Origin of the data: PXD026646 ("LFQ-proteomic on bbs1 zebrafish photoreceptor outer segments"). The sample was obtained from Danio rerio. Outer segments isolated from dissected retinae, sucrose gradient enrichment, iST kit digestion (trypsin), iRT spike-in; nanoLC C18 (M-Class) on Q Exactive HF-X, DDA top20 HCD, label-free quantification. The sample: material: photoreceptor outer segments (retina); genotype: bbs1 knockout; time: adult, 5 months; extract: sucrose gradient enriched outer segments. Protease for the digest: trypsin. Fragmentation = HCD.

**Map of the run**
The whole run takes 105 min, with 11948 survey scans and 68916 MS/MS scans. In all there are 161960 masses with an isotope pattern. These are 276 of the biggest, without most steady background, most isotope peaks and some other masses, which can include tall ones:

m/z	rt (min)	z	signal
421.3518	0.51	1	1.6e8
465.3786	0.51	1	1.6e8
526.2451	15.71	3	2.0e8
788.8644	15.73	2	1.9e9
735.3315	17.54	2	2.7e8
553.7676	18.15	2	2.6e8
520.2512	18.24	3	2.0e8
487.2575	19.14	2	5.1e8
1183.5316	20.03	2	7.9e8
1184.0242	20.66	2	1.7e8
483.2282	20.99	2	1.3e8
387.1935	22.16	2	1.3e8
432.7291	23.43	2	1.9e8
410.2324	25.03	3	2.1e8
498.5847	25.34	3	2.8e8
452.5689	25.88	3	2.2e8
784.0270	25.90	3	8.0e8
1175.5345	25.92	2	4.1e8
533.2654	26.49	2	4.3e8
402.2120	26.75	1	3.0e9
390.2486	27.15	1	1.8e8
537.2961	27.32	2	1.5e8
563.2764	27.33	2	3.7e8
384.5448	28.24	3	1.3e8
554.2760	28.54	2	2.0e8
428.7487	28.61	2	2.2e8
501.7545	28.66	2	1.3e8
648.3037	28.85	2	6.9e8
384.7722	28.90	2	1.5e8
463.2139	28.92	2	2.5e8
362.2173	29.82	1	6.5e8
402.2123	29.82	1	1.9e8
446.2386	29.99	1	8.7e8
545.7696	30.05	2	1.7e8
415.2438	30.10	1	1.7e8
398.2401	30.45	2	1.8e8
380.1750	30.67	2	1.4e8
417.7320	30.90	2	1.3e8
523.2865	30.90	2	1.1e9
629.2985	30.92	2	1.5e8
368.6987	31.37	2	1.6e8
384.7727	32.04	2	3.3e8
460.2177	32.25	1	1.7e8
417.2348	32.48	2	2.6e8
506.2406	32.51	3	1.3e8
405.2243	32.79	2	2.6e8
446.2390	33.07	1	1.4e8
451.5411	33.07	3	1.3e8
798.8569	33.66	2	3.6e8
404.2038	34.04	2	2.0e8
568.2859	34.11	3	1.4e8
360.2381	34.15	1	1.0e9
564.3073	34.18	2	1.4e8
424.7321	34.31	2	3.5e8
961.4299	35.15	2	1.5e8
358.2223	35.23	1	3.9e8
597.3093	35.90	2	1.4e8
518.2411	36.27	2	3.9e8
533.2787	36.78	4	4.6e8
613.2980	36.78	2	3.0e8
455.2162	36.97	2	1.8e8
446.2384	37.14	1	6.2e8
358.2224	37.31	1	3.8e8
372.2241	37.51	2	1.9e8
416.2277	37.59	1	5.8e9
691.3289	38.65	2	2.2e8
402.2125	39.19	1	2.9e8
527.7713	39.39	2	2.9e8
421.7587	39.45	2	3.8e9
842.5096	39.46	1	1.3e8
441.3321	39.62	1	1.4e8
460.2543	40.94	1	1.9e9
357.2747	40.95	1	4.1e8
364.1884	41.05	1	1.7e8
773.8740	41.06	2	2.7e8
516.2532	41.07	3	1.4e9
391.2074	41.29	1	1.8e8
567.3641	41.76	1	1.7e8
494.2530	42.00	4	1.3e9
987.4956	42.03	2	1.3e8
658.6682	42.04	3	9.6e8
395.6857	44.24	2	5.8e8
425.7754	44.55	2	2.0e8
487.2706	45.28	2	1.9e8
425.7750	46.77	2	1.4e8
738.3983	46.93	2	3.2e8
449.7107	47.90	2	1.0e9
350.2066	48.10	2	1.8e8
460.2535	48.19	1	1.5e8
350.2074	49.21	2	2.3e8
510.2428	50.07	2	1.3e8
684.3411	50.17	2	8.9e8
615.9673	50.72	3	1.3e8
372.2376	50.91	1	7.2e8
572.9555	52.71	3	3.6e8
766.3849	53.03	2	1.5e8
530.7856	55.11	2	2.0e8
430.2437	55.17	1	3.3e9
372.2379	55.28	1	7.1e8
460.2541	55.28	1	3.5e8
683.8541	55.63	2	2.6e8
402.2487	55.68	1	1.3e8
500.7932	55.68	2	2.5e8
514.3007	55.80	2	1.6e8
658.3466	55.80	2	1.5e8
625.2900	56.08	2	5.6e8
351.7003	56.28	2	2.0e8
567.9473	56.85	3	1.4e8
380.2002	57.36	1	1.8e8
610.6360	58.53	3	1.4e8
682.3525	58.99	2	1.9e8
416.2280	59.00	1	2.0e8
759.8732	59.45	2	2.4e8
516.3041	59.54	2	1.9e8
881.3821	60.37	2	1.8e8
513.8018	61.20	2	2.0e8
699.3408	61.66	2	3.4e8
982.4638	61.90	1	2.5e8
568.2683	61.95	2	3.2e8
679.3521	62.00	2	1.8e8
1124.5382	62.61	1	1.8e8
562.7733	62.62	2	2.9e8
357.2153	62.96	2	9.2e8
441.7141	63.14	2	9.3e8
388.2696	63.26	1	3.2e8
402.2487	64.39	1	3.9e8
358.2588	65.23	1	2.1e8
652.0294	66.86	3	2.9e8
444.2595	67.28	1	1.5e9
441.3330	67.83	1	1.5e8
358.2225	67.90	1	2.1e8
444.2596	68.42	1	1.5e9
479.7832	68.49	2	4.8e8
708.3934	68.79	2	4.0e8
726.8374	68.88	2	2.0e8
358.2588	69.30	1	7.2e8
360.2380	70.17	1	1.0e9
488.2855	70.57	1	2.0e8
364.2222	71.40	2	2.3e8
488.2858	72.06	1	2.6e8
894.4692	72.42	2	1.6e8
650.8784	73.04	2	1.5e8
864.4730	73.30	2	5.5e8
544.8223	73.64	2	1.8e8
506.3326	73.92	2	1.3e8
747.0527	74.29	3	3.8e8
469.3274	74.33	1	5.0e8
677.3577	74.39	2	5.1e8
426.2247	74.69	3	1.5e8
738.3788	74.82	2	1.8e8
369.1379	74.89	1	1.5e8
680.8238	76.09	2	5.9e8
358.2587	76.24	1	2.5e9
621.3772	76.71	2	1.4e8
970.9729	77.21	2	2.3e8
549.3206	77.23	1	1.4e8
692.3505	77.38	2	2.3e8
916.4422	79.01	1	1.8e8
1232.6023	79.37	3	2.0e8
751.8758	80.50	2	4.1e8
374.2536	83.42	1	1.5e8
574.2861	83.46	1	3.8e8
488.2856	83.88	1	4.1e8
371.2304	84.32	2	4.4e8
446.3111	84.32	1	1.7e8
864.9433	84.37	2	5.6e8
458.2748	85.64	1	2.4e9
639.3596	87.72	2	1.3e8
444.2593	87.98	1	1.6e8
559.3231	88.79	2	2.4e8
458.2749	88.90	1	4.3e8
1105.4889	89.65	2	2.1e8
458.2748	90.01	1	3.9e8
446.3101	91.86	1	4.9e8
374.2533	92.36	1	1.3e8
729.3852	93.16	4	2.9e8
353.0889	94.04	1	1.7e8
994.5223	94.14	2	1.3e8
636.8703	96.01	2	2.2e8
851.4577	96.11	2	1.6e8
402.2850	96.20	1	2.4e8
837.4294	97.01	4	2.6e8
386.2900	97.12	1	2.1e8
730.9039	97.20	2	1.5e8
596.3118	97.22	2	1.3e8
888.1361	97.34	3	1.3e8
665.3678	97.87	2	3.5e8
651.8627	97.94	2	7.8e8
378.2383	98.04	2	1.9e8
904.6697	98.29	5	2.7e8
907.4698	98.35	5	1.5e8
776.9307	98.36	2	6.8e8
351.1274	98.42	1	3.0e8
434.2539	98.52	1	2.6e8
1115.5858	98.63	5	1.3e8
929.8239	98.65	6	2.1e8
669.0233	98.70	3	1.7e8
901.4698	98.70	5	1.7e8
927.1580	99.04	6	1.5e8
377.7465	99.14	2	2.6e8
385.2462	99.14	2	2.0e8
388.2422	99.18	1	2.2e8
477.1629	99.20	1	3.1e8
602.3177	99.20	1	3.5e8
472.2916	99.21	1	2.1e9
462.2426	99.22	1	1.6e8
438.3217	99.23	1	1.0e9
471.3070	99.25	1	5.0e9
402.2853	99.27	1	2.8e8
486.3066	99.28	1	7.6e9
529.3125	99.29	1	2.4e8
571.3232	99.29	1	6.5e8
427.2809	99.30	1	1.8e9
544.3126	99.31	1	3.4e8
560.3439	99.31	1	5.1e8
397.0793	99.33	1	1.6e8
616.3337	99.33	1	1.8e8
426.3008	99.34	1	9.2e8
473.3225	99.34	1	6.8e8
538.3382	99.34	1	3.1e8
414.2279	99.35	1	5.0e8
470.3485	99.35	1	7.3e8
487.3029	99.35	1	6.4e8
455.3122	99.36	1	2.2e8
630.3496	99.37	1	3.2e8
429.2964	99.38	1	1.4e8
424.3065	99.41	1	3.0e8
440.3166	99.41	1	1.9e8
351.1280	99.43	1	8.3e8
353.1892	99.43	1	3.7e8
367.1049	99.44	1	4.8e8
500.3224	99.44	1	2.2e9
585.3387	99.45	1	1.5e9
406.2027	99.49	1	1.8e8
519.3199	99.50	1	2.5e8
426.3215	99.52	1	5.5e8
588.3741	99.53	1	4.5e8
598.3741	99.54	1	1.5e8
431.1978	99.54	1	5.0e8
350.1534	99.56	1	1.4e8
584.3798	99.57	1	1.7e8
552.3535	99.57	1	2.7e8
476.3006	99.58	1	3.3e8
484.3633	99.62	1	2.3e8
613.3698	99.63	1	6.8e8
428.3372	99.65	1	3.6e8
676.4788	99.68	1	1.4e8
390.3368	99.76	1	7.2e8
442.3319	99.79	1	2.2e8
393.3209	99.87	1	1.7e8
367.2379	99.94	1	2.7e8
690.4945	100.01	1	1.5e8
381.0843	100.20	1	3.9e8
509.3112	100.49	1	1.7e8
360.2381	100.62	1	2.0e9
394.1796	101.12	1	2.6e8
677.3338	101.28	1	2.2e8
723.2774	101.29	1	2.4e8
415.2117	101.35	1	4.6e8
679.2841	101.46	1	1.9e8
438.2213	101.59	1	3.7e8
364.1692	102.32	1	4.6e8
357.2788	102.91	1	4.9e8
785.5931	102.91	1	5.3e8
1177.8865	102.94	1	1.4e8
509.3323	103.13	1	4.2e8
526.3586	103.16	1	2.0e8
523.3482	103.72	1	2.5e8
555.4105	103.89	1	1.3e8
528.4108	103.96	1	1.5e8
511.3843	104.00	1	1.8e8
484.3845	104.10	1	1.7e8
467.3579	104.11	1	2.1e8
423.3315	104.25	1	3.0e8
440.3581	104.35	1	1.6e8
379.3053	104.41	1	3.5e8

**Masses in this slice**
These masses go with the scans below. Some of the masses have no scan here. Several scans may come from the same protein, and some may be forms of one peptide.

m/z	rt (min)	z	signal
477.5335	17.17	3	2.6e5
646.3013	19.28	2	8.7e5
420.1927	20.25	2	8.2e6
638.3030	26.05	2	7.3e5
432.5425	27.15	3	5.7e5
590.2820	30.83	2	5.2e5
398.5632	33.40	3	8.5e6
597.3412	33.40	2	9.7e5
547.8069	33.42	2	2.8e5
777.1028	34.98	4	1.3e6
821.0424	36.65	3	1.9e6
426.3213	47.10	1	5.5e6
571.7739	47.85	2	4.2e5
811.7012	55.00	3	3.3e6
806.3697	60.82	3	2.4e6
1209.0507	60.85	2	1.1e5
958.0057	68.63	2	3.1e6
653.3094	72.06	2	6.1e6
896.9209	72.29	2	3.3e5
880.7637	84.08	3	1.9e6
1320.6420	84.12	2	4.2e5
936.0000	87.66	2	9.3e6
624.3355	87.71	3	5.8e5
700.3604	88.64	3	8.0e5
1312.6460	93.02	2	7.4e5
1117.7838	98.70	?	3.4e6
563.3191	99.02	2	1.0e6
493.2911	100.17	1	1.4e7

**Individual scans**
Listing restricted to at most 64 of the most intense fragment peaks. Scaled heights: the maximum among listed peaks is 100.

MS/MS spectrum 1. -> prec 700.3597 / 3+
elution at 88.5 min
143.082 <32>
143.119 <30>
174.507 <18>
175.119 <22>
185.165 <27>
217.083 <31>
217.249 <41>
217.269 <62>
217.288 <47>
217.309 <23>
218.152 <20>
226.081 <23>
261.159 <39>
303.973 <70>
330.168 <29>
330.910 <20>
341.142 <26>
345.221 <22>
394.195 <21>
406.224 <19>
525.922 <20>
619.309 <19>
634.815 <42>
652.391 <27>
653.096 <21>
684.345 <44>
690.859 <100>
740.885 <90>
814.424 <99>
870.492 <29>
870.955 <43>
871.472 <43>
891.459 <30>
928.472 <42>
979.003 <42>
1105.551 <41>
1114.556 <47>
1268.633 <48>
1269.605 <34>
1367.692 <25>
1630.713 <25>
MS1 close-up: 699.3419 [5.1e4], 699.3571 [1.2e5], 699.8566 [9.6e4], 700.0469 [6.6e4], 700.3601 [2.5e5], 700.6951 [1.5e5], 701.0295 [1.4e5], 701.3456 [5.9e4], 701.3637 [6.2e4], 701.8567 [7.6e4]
Proposed peptide: AATDLFLVYVDTGRTEEAK
ID confidence: very strong
Marked peaks: 218.152 (y2), 891.459 (y8), 1105.551 (y10), 1268.633 (y11), 634.815 (y11++), 1367.692 (y12), 684.345 (y12++), 740.885 (y13++), 814.424 (y14++), 870.955 (y15++), 928.472 (y16++), 979.003 (y17++), 143.082 (b2), 619.309 (b6), 330.168 (y3-NH3), 341.142 (b4-H2O), 217.083 (int. TD), 261.159 (int. LF)

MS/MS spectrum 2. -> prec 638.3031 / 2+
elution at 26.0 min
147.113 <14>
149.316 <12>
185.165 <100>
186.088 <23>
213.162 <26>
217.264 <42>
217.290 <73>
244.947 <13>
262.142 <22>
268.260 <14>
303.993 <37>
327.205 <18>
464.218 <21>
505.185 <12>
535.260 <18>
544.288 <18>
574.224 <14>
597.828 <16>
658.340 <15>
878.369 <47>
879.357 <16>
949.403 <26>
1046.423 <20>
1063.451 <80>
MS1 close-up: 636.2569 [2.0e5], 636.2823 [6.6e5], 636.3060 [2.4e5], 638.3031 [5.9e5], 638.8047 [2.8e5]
Proposed peptide: VLNANNDAAMDK
ID confidence: very strong
Marked peaks: 147.113 (y1), 262.142 (y2), 464.218 (y4), 535.260 (y5), 878.369 (y8), 949.403 (y9), 1063.451 (y10), 213.162 (b2), 327.205 (b3), 1046.423 (y10-NH3), 185.165 (a2), 186.088 (int. NA)

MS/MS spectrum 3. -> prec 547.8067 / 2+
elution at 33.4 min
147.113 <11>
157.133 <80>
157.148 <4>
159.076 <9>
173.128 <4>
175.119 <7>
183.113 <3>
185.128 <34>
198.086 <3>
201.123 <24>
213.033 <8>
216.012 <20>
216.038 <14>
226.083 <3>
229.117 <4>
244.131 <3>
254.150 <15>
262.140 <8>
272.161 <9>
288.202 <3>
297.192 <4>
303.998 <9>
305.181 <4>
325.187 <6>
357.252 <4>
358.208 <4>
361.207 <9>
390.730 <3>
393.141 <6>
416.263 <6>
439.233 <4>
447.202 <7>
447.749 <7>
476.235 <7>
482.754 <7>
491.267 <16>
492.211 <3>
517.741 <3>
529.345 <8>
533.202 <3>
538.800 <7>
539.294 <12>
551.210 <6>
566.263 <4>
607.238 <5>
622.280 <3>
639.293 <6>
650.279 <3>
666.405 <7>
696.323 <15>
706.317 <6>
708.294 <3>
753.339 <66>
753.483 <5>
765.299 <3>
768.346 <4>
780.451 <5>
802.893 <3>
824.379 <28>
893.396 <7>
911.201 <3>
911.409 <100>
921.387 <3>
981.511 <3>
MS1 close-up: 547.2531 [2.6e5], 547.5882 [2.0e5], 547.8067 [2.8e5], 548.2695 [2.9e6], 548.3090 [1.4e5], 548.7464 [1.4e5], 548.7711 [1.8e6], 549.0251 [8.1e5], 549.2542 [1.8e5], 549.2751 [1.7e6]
Proposed peptide: LSNNHLQIR
ID confidence: very strong
Marked peaks: 175.119 (y1), 288.202 (y2), 416.263 (y3), 529.345 (y4), 666.405 (y5), 780.451 (y6), 390.730 (y6++), 447.749 (y7++), 981.511 (y8), 491.267 (y8++), 201.123 (b2), 566.263 (b5), 325.187 (y5-NH3++), 439.233 (y7-NH3++), 482.754 (y8-NH3++), 183.113 (b2-H2O), 173.128 (a2), 538.800 (prec-H2O++), 539.294 (prec-NH3++)

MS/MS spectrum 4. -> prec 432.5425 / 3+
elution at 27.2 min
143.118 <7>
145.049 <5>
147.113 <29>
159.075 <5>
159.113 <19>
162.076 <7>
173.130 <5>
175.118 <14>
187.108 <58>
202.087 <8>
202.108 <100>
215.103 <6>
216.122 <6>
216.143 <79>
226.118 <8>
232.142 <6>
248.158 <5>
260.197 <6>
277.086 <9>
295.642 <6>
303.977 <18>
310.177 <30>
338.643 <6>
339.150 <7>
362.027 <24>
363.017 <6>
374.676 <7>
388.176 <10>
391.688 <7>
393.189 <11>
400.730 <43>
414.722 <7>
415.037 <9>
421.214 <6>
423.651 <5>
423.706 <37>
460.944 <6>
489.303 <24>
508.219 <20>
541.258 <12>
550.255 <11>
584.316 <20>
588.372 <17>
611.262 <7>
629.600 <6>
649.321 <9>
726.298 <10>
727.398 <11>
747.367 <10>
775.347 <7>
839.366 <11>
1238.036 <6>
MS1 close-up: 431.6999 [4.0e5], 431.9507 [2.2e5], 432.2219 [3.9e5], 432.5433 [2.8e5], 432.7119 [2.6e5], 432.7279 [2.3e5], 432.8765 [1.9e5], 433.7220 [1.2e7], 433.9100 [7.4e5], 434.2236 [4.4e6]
Proposed peptide: DVNKLDEGDYK
ID confidence: very strong
Marked peaks: 147.113 (y1), 310.177 (y2), 611.262 (y5), 726.298 (y6), 839.366 (y7), 541.258 (y9++), 215.103 (b2), 187.108 (a2)

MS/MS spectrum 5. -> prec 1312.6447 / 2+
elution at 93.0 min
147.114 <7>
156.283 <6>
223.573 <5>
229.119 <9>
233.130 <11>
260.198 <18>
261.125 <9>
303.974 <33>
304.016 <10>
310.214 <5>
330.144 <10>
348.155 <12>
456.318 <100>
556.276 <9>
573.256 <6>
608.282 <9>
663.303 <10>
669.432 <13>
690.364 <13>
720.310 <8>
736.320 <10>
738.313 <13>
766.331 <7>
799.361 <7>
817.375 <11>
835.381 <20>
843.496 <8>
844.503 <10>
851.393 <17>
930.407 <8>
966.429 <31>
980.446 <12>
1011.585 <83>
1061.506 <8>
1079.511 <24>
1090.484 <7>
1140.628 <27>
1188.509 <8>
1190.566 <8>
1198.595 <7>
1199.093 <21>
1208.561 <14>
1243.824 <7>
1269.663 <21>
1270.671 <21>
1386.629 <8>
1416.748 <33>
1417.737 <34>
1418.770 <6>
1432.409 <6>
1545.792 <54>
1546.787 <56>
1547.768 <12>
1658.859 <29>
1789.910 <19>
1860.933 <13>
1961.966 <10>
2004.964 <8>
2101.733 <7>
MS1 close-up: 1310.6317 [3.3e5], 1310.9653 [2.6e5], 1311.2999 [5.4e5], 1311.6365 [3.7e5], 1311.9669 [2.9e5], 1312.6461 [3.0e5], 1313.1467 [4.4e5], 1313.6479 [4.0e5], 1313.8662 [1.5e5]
Proposed peptide: VEPYSSTAMIEFEEPASSGGVPVLK
ID confidence: very strong
Marked peaks: 147.114 (y1), 260.198 (y2), 456.318 (y4), 669.432 (y7), 843.496 (y9), 1011.585 (y11), 1140.628 (y12), 1269.663 (y13), 1416.748 (y14), 1545.792 (y15), 1658.859 (y16), 1789.910 (y17), 1860.933 (y18), 1961.966 (y19), 1198.595 (y23++), 229.119 (b2), 663.303 (b6), 835.381 (b8), 966.429 (b9), 1079.511 (b10), 1208.561 (b11), 817.375 (b8-H2O), 1061.506 (b10-H2O), 233.130 (int. PY-CO), 261.125 (int. PY), 310.214 (int. PVL), 330.144 (int. PYS-H2O), 348.155 (int. PYS), 1199.093 (y23++ isotope), 1270.671 (y13 isotope), 1546.787 (y15 isotope)

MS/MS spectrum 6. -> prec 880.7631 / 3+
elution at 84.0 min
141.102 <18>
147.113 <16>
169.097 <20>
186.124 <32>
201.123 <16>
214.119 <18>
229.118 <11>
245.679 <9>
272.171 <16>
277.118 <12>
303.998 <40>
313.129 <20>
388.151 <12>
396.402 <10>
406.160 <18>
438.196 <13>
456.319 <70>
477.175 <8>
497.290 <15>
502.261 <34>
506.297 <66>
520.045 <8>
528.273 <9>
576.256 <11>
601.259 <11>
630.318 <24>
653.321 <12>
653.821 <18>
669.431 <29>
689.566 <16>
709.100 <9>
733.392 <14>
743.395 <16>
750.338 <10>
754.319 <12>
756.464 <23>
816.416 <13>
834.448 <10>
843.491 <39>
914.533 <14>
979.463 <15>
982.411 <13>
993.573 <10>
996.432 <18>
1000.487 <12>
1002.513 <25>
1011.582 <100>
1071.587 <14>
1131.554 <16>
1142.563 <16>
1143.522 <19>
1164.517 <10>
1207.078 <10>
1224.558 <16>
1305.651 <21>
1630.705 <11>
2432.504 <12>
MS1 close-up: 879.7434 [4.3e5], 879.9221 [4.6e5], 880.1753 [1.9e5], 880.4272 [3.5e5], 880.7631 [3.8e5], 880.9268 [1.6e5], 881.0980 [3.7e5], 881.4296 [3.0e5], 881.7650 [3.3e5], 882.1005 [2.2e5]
Against scan 5, this peptide measures about 15.99 Da heavier. Shared peaks include scan 5's b2, y1, y4, y7, y9 and y11. Shifted by that mass: scan 5's b9 to 982.411, b11 to 1224.558.
Proposed peptide: VEPYSSTAM(+15.99)IEFEEPASSGGVPVLK
ID confidence: strong
Marked peaks: 147.113 (y1), 456.319 (y4), 669.431 (y7), 756.464 (y8), 843.491 (y9), 914.533 (y10), 1011.582 (y11), 506.297 (y11++), 229.118 (b2), 982.411 (b9), 1224.558 (b11), 993.573 (y11-H2O), 497.290 (y11-H2O++), 201.123 (a2), 141.102 (int. PA-CO), 169.097 (int. PA), 214.119 (int. GGV), 277.118 (int. EF), 388.151 (int. EFE-H2O), 406.160 (int. EFE)

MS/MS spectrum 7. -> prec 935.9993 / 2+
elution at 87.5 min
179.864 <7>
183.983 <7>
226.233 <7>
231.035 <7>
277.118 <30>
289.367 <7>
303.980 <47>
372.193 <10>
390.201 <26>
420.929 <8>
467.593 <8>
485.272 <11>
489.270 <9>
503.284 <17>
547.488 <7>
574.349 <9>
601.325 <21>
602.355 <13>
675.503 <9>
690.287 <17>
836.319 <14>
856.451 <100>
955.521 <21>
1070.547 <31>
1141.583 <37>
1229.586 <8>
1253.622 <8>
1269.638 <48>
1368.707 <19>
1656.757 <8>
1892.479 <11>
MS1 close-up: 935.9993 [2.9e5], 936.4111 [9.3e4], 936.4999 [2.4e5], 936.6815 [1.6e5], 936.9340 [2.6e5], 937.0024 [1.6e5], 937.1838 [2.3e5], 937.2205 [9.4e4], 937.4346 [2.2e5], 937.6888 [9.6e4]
Proposed peptide: EFILVQADVPSAPSIER
ID confidence: very strong
Marked peaks: 601.325 (y5), 856.451 (y8), 955.521 (y9), 1070.547 (y10), 1141.583 (y11), 1269.638 (y12), 1368.707 (y13), 277.118 (b2), 390.201 (b3), 503.284 (b4), 602.355 (b5), 372.193 (b3-H2O), 485.272 (b4-H2O)

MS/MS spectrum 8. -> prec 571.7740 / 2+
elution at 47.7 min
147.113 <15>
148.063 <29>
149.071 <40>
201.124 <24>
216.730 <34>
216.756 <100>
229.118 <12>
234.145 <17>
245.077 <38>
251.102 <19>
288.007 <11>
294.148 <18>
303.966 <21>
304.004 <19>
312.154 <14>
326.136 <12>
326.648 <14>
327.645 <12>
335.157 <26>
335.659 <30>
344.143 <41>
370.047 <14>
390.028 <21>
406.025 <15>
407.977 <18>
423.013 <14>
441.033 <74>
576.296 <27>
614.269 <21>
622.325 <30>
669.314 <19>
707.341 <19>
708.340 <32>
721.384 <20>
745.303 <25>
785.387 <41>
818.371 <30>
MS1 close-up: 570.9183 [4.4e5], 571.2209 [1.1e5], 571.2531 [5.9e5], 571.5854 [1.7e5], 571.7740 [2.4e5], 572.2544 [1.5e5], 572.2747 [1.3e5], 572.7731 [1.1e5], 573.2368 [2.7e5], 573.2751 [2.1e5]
Proposed peptide: EDIYSQLM(+15.99)K
ID confidence: strong
Marked peaks: 147.113 (y1), 294.148 (y2), 622.325 (y5), 785.387 (y6), 245.077 (b2), 721.384 (y6-CH4SO)
Probable second peptide in the scan: FSHGQGMMQMNDLSK [z=3] - 234.145 (y2), 576.296 (y5), 614.269 (b6), 707.341 (y6), 745.303 (b7)

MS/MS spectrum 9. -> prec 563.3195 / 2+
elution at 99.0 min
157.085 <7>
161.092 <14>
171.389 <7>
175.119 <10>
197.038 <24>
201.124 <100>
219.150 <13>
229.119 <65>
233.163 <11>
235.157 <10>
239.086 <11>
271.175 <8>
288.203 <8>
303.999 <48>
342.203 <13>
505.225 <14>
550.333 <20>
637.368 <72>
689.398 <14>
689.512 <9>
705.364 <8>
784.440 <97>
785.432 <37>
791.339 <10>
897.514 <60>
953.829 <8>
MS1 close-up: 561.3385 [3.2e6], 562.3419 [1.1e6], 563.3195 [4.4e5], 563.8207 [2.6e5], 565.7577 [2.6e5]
Proposed peptide: DLLFSYVLR
ID confidence: very strong
Marked peaks: 175.119 (y1), 288.203 (y2), 550.333 (y4), 637.368 (y5), 784.440 (y6), 897.514 (y7), 229.119 (b2), 342.203 (b3), 271.175 (y2-NH3), 201.124 (a2)

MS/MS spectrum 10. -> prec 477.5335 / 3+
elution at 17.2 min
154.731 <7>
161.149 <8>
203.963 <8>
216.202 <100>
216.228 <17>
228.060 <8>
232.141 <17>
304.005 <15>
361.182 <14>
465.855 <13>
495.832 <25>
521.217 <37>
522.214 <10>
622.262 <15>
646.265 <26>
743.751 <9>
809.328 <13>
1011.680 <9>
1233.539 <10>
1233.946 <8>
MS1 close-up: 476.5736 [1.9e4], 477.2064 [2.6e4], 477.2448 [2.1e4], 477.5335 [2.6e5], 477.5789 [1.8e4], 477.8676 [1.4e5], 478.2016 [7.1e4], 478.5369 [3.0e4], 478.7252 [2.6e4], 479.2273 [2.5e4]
Proposed peptide: KTDEGDYTC(+57.02)EGR
ID confidence: strong
Marked peaks: 232.141 (y2), 361.182 (y3), 521.217 (y4), 622.262 (y5), 646.265 (b6), 809.328 (b7)

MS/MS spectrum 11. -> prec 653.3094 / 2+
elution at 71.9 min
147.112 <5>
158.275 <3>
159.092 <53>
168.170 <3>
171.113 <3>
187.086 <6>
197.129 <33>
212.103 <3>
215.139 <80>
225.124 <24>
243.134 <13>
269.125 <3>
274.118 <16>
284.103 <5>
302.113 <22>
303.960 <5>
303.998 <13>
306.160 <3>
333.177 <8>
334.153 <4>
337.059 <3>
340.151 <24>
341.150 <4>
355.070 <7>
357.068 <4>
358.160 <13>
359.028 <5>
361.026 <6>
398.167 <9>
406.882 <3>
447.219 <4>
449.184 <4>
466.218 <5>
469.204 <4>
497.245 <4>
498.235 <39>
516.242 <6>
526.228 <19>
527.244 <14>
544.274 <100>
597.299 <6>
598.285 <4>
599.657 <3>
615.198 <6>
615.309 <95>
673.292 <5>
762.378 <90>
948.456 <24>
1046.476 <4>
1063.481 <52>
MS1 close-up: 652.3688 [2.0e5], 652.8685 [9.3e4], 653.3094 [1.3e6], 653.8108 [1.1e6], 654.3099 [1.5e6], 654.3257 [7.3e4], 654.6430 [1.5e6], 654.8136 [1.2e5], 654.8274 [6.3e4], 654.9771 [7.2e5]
Proposed peptide: EIDWFAPNGEK
ID confidence: very strong
Marked peaks: 147.112 (y1), 333.177 (y3), 447.219 (y4), 544.274 (y5), 615.309 (y6), 762.378 (y7), 948.456 (y8), 1063.481 (y9), 243.134 (b2), 358.160 (b3), 527.244 (y5-NH3), 597.299 (y6-H2O), 598.285 (y6-NH3), 466.218 (y8-NH3++), 225.124 (b2-H2O), 340.151 (b3-H2O), 526.228 (b4-H2O), 673.292 (b5-H2O), 215.139 (a2), 212.103 (int. PN), 269.125 (int. PNG), 274.118 (int. DW-CO), 302.113 (int. DW), 306.160 (int. WF-CO), 334.153 (int. WF), 398.167 (int. PNGE), 449.184 (int. DWF), 159.092 (immonium W)

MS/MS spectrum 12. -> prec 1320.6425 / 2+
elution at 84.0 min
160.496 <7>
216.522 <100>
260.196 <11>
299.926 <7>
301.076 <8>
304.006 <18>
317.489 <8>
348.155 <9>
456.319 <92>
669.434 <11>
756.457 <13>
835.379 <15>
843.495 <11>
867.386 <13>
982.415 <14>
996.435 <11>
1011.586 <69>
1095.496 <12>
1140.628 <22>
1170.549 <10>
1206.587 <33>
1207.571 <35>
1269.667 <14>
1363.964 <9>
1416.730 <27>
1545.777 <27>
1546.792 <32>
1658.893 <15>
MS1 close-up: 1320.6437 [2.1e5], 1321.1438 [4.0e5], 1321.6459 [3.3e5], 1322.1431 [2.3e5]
The same neutral mass as scan 6, in a different charge state and at about the same time. Recurring here: scan 6's b9, y4, y7, y8, y9 and y11.
Proposed peptide: VEPYSSTAM(+15.99)IEFEEPASSGGVPVLK
ID confidence: very strong
Marked peaks: 260.196 (y2), 456.319 (y4), 669.434 (y7), 756.457 (y8), 843.495 (y9), 1011.586 (y11), 1140.628 (y12), 1269.667 (y13), 1416.730 (y14), 1545.777 (y15), 1658.893 (y16), 1206.587 (y23++), 835.379 (b8), 982.415 (b9), 1095.496 (b10), 348.155 (int. PYS), 1546.792 (y15 isotope)

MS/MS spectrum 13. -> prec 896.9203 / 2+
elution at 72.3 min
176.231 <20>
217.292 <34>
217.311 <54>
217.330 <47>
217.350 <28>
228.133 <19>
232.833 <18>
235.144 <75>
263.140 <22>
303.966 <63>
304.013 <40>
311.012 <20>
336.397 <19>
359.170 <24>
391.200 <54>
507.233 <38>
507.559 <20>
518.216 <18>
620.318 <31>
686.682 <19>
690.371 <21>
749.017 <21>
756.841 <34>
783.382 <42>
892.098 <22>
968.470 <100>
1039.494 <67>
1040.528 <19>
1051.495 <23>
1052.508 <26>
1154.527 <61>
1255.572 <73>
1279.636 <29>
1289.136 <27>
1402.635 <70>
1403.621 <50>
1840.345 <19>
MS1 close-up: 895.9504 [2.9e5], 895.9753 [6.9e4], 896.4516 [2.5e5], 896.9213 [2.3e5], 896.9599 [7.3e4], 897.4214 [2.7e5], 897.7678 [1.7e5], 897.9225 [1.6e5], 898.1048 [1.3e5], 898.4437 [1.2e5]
Proposed peptide: YVQFTDAGQYLC(+57.02)TAR
ID confidence: very strong
Marked peaks: 507.233 (y4), 620.318 (y5), 783.382 (y6), 968.470 (y8), 1039.494 (y9), 1154.527 (y10), 1255.572 (y11), 1402.635 (y12), 263.140 (b2), 391.200 (b3), 756.841 (y13-H2O++), 235.144 (a2), 228.133 (int. VQ)

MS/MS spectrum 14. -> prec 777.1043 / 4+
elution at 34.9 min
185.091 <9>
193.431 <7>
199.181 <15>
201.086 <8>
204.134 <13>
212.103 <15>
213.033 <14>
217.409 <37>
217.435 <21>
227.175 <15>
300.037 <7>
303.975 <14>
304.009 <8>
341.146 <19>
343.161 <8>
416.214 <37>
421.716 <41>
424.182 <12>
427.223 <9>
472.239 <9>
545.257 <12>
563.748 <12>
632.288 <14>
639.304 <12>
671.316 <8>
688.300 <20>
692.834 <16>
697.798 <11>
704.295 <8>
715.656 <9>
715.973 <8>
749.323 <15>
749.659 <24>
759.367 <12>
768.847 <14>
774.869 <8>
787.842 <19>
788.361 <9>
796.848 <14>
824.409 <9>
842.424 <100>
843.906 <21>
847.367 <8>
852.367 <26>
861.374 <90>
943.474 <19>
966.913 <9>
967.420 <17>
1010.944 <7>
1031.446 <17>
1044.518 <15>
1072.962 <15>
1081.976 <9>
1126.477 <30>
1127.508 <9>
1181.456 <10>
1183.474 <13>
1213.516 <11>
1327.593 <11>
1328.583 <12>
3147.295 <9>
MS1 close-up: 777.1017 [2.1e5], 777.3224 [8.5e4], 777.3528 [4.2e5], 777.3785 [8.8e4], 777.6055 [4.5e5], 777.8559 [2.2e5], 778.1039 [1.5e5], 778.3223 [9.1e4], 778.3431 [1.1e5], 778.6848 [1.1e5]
Proposed peptide: TEEERTPNHEGGGPTEPNETTPLTDPDGK
ID confidence: strong
Marked peaks: 204.134 (y2), 416.214 (y4), 632.288 (y6), 842.424 (y8), 421.716 (y8++), 943.474 (y9), 472.239 (y9++), 1044.518 (y10), 692.834 (y13++), 697.798 (b13++), 796.848 (b15++), 861.374 (b16++), 966.913 (b18++), 1031.446 (b19++), 1081.976 (b20++), 824.409 (y8-H2O), 787.842 (b15-H2O++), 852.367 (b16-H2O++), 1072.962 (b20-H2O++), 212.103 (int. PN), 341.146 (int. EPN), 967.420 (b18++ isotope)

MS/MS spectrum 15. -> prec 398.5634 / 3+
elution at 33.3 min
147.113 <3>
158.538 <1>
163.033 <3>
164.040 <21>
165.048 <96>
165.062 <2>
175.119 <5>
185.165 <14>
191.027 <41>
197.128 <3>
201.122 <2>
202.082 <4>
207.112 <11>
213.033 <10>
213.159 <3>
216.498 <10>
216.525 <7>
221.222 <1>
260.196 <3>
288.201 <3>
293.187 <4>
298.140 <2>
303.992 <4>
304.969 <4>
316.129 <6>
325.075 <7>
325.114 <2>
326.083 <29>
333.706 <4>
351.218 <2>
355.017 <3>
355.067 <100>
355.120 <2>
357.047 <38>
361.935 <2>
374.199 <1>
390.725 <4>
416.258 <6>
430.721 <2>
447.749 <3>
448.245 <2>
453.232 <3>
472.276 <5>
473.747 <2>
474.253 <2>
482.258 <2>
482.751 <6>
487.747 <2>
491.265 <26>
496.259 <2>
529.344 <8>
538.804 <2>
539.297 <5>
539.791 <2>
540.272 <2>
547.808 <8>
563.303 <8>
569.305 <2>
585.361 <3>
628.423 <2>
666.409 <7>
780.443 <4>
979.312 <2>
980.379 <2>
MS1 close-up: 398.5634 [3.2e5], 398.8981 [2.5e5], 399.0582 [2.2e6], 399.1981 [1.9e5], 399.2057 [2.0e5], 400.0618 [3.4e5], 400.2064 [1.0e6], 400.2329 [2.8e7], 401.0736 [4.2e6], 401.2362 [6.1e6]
Against scan 3, this peptide measures about 99.07 Da heavier. The two peak together, so the shorter may have broken off the longer in the ion source. Shared peaks include that scan's y2, y3, y4, y5, y6, y6++, y7++ and y8++.
Proposed peptide: VLSNNHLQIR
ID confidence: very strong
Marked peaks: 175.119 (y1), 288.201 (y2), 416.258 (y3), 529.344 (y4), 666.409 (y5), 333.706 (y5++), 780.443 (y6), 390.725 (y6++), 447.749 (y7++), 491.265 (y8++), 547.808 (y9++), 213.159 (b2), 482.258 (y8-H2O++), 482.751 (y8-NH3++), 538.804 (y9-H2O++), 539.297 (y9-NH3++), 185.165 (a2)

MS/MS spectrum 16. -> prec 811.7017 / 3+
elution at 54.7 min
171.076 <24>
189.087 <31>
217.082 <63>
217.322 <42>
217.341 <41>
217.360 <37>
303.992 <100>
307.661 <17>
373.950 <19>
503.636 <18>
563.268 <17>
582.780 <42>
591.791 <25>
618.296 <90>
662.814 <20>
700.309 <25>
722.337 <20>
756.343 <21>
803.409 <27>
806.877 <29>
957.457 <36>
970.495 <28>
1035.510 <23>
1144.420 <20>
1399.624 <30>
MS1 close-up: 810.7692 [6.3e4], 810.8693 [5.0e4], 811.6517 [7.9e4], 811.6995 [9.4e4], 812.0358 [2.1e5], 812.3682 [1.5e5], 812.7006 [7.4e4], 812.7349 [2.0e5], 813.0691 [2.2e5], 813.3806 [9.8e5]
Proposed peptide: TDESSSTLTIYNANVDHAGM(+15.99)YK
ID confidence: weak
Marked peaks: 722.337 (y6), 756.343 (y13++), 806.877 (y14++), 957.457 (y17++), 217.082 (b2), 189.087 (a2)

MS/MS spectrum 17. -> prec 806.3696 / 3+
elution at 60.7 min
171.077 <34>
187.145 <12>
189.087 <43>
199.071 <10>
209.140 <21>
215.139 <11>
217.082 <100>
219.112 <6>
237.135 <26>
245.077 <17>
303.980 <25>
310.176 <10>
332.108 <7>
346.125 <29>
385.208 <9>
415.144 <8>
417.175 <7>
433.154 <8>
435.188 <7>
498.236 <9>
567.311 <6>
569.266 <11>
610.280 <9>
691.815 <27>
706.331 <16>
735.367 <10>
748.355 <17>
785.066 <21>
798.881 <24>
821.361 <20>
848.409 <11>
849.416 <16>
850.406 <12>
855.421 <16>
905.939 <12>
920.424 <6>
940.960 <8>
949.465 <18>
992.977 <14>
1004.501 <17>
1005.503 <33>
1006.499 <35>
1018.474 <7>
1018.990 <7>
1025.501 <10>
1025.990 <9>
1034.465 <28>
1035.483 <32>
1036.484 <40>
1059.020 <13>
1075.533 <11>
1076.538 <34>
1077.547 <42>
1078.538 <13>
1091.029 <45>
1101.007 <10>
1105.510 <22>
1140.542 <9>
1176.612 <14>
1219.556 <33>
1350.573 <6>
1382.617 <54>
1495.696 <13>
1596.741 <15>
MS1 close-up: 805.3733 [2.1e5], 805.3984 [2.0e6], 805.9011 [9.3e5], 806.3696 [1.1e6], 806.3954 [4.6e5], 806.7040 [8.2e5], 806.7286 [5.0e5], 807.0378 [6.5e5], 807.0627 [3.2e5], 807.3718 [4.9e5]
Proposed peptide: TDESSSTLTIYNANVDHAGMYK
ID confidence: very strong
Marked peaks: 310.176 (y2), 498.236 (y4), 569.266 (y5), 706.331 (y6), 920.424 (y8), 1034.465 (y9), 1105.510 (y10), 1219.556 (y11), 610.280 (y11++), 1382.617 (y12), 691.815 (y12++), 1495.696 (y13), 748.355 (y13++), 798.881 (y14++), 855.421 (y15++), 905.939 (y16++), 949.465 (y17++), 992.977 (y18++), 1036.484 (y19++), 1101.007 (y20++), 217.082 (b2), 346.125 (b3), 433.154 (b4), 821.361 (b8), 1035.483 (b10), 1596.741 (b15), 940.960 (y17-NH3++), 199.071 (b2-H2O), 415.144 (b4-H2O), 189.087 (a2), 187.145 (int. TL-CO), 215.139 (int. TL), 245.077 (int. DE), 332.108 (int. DES)
Probable second peptide in the scan: FASEVAGVEDLGTTGR [z=2] - 219.112 (b2), 435.188 (b4), 848.409 (y8), 1004.501 (y10), 1075.533 (y11)

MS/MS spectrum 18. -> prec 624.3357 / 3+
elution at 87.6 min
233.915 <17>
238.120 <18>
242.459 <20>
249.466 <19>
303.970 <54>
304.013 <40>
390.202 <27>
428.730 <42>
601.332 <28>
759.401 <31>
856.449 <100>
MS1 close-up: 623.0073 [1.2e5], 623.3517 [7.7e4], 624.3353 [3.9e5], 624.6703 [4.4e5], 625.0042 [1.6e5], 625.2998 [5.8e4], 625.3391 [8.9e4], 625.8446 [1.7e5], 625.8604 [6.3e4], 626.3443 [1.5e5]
Same neutral mass as scan 7, at another charge and at about the same time. Recurring here: scan 7's b3, y5 and y8.
Proposed peptide: EFILVQADVPSAPSIER
ID confidence: strong
Marked peaks: 601.332 (y5), 759.401 (y7), 856.449 (y8), 428.730 (y8++), 390.202 (b3)

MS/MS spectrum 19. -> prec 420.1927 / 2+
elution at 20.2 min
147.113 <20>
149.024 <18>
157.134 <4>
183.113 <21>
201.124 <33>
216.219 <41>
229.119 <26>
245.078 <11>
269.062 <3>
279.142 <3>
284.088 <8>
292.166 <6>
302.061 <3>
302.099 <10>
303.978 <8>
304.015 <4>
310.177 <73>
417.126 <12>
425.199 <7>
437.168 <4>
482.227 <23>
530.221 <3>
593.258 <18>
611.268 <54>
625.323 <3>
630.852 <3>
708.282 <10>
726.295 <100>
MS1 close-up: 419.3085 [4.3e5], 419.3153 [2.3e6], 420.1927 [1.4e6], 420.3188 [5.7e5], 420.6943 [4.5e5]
Relative to scan 4, this peptide measures about 456.23 Da lighter. Recurring here: scan 4's y1, y2, y5 and y6.
Proposed peptide: LDEGDYK
ID confidence: very strong
Marked peaks: 147.113 (y1), 310.177 (y2), 425.199 (y3), 482.227 (y4), 611.268 (y5), 726.295 (y6), 229.119 (b2), 292.166 (y2-H2O), 593.258 (y5-H2O), 708.282 (y6-H2O), 201.124 (a2), 245.078 (int. DE), 284.088 (int. DEG-H2O), 302.099 (int. DEG), 417.126 (int. DEGD)

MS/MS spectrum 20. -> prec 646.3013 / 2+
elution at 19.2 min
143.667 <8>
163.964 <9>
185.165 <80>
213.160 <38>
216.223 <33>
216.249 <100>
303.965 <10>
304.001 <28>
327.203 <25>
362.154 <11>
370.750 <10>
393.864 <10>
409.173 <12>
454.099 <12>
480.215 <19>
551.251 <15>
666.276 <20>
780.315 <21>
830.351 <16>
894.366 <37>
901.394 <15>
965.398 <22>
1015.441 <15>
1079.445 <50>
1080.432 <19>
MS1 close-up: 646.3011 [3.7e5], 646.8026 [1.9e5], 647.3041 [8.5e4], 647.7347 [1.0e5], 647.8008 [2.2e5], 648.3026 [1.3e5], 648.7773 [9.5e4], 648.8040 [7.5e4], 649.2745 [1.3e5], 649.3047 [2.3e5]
Against scan 2, this peptide measures about 16.00 Da heavier. Shared peaks include that scan's b2 and b3. Shifted by that mass: scan 2's y4 to 480.215, y5 to 551.251, y8 to 894.366, y9 to 965.398, y10 to 1079.445.
Proposed peptide: VLNANNDAAM(+15.99)DK
ID confidence: very strong
Marked peaks: 409.173 (y3), 480.215 (y4), 551.251 (y5), 666.276 (y6), 780.315 (y7), 894.366 (y8), 965.398 (y9), 1079.445 (y10), 213.160 (b2), 327.203 (b3), 1015.441 (y10-CH4SO), 185.165 (a2)

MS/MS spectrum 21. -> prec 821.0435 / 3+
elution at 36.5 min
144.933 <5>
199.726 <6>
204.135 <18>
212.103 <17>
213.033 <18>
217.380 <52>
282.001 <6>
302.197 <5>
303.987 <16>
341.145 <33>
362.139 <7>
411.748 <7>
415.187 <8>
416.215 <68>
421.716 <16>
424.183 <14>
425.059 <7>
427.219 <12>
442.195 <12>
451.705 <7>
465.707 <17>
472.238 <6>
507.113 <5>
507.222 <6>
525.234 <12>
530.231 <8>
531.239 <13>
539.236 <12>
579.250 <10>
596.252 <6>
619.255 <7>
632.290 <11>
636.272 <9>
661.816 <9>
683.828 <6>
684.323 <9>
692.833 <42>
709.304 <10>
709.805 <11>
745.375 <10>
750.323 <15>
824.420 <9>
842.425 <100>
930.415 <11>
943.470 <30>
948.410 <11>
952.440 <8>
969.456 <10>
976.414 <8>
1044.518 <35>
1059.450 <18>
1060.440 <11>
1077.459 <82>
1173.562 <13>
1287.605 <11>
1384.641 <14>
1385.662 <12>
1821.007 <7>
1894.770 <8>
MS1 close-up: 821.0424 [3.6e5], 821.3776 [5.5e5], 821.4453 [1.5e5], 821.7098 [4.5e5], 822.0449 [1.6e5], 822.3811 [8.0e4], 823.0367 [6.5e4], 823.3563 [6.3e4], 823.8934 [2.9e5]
Compared with scan 14, this peptide measures about 644.28 Da lighter. The peaks in common include that scan's y4, y6, y8, y8++, y9, y9++, y10 and y13++. Shifted by that mass, divided by the ion's charge: that scan's b16++ to 539.236 (b11++ here), b19++ to 709.304 (b14++ here).
Proposed peptide: TPNHEGGGPTEPNETTPLTDPDGK
ID confidence: very strong
Marked peaks: 204.135 (y2), 416.215 (y4), 531.239 (y5), 632.290 (y6), 745.375 (y7), 842.425 (y8), 421.716 (y8++), 943.470 (y9), 472.238 (y9++), 1044.518 (y10), 1173.562 (y11), 1287.605 (y12), 1384.641 (y13), 692.833 (y13++), 579.250 (b5), 636.272 (b6), 750.323 (b8), 424.183 (b9++), 948.410 (b10), 1077.459 (b11), 539.236 (b11++), 709.304 (b14++), 824.420 (y8-H2O), 683.828 (y13-H2O++), 684.323 (y13-NH3++), 619.255 (b6-NH3), 415.187 (b9-H2O++), 930.415 (b10-H2O), 465.707 (b10-H2O++), 1059.450 (b11-H2O), 1060.440 (b11-NH3), 530.231 (b11-H2O++), 212.103 (int. PN), 341.145 (int. EPN), 427.219 (int. PLTD), 442.195 (int. TEPN), 709.805 (b14++ isotope)

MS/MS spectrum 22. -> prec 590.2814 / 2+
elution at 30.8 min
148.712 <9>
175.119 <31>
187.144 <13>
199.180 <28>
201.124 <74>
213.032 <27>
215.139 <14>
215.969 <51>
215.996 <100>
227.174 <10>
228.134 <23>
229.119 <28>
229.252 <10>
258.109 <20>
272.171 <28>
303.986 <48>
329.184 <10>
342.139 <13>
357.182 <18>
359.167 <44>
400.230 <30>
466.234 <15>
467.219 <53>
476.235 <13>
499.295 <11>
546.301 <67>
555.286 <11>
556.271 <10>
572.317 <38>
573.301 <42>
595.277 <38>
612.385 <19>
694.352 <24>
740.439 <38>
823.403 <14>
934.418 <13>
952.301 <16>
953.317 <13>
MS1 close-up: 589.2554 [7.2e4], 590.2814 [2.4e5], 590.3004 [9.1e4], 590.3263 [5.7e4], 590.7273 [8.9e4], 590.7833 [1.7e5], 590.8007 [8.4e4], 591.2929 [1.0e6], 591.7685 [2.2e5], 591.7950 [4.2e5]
Proposed peptide: DIQEVEAM(+15.99)TK
ID confidence: very strong
Marked peaks: 466.234 (y4), 595.277 (y5), 694.352 (y6), 823.403 (y7), 476.235 (y8++), 229.119 (b2), 357.182 (b3), 934.418 (y8-NH3), 467.219 (y8-H2O++), 201.124 (a2), 329.184 (a3)

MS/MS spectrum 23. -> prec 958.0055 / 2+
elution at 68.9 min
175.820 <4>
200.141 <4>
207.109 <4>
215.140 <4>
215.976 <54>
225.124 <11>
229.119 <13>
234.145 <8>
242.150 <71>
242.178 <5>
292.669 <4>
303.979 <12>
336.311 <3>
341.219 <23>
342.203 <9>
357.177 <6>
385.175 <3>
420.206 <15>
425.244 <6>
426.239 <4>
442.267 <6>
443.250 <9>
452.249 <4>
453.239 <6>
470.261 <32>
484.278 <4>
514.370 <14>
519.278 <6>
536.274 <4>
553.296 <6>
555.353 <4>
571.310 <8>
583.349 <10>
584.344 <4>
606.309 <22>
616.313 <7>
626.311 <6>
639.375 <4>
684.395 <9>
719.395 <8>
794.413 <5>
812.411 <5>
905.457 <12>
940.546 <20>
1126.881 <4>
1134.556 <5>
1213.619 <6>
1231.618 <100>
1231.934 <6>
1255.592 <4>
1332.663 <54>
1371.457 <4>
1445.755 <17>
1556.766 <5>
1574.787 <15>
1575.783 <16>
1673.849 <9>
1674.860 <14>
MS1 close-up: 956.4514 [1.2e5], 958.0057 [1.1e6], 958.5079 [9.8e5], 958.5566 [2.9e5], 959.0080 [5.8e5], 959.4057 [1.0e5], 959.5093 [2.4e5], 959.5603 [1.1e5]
Proposed peptide: LQVEITPTQGEISVGESK
ID confidence: very strong
Marked peaks: 234.145 (y2), 420.206 (y4), 519.278 (y5), 606.309 (y6), 719.395 (y7), 905.457 (y9), 453.239 (y9++), 1134.556 (y11), 1231.618 (y12), 616.313 (y12++), 1332.663 (y13), 1445.755 (y14), 1574.787 (y15), 1673.849 (y16), 242.150 (b2), 341.219 (b3), 470.261 (b4), 583.349 (b5), 684.395 (b6), 1213.619 (y12-H2O), 1556.766 (y15-H2O), 225.124 (b2-NH3), 452.249 (b4-H2O), 442.267 (a4), 555.353 (a5), 215.140 (int. IT), 229.119 (int. VE), 342.203 (int. VEI), 357.177 (int. QVE), 443.250 (int. VEIT), 626.311 (int. PTQGEI), 1575.783 (y15 isotope), 1674.860 (y16 isotope)

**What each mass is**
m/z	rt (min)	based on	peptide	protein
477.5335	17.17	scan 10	KTDEGDYTC(+57.02)EGR	ncam1a
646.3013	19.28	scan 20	VLNANNDAAM(+15.99)DK	lrpprc
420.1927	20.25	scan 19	LDEGDYK	ncam1a
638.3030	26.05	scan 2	VLNANNDAAMDK	lrpprc
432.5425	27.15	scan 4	DVNKLDEGDYK	ncam1a
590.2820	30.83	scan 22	DIQEVEAM(+15.99)TK	lrpprc
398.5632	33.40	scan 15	VLSNNHLQIR	ncam1a
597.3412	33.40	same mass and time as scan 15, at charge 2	VLSNNHLQIR	ncam1a
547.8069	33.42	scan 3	LSNNHLQIR	ncam1a
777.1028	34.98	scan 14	TEEERTPNHEGGGPTEPNETTPLTDPDGK	a variant or close relative of ncam1a
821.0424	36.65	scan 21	TPNHEGGGPTEPNETTPLTDPDGK	a variant or close relative of ncam1a
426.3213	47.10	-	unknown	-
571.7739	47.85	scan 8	EDIYSQLM(+15.99)K	lrpprc
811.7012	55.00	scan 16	TDESSSTLTIYNANVDHAGM(+15.99)YK (uncertain)	ncam1a, if the peptide is right
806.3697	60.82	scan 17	TDESSSTLTIYNANVDHAGMYK	ncam1a
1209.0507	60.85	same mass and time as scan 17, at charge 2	TDESSSTLTIYNANVDHAGMYK	ncam1a
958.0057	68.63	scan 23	LQVEITPTQGEISVGESK	ncam1a
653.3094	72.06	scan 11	EIDWFAPNGEK	ncam1a
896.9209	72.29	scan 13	YVQFTDAGQYLC(+57.02)TAR	ncam1a
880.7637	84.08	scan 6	VEPYSSTAM(+15.99)IEFEEPASSGGVPVLK	ncam1a
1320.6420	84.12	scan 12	VEPYSSTAM(+15.99)IEFEEPASSGGVPVLK	ncam1a
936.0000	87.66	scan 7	EFILVQADVPSAPSIER	ncam1a
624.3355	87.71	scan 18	EFILVQADVPSAPSIER	ncam1a
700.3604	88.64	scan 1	AATDLFLVYVDTGRTEEAK	lrpprc
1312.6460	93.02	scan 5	VEPYSSTAMIEFEEPASSGGVPVLK	ncam1a
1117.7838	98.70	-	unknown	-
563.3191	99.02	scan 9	DLLFSYVLR	lrpprc
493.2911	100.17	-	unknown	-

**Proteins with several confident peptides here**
- Scans 1, 2, 8, 9, 20 and 22: 5 peptides of Leucine-rich PPR motif-containing protein, mitochondrial (lrpprc, A0A8N1TT16). These scans cover residues 1198-1207, 1262-1273, 1290-1308, 1322-1330 and 1355-1363 of its 1436 residues.
- Scans 3, 4, 5, 6, 7, 10, 11, 12, 13, 14, 15, 17, 18, 19, 21 and 23: 13 peptides of Neural cell adhesion molecule 1a isoform X1 (ncam1a, A0AB32TEP5) or of its close relatives. Scan 16 may belong here too.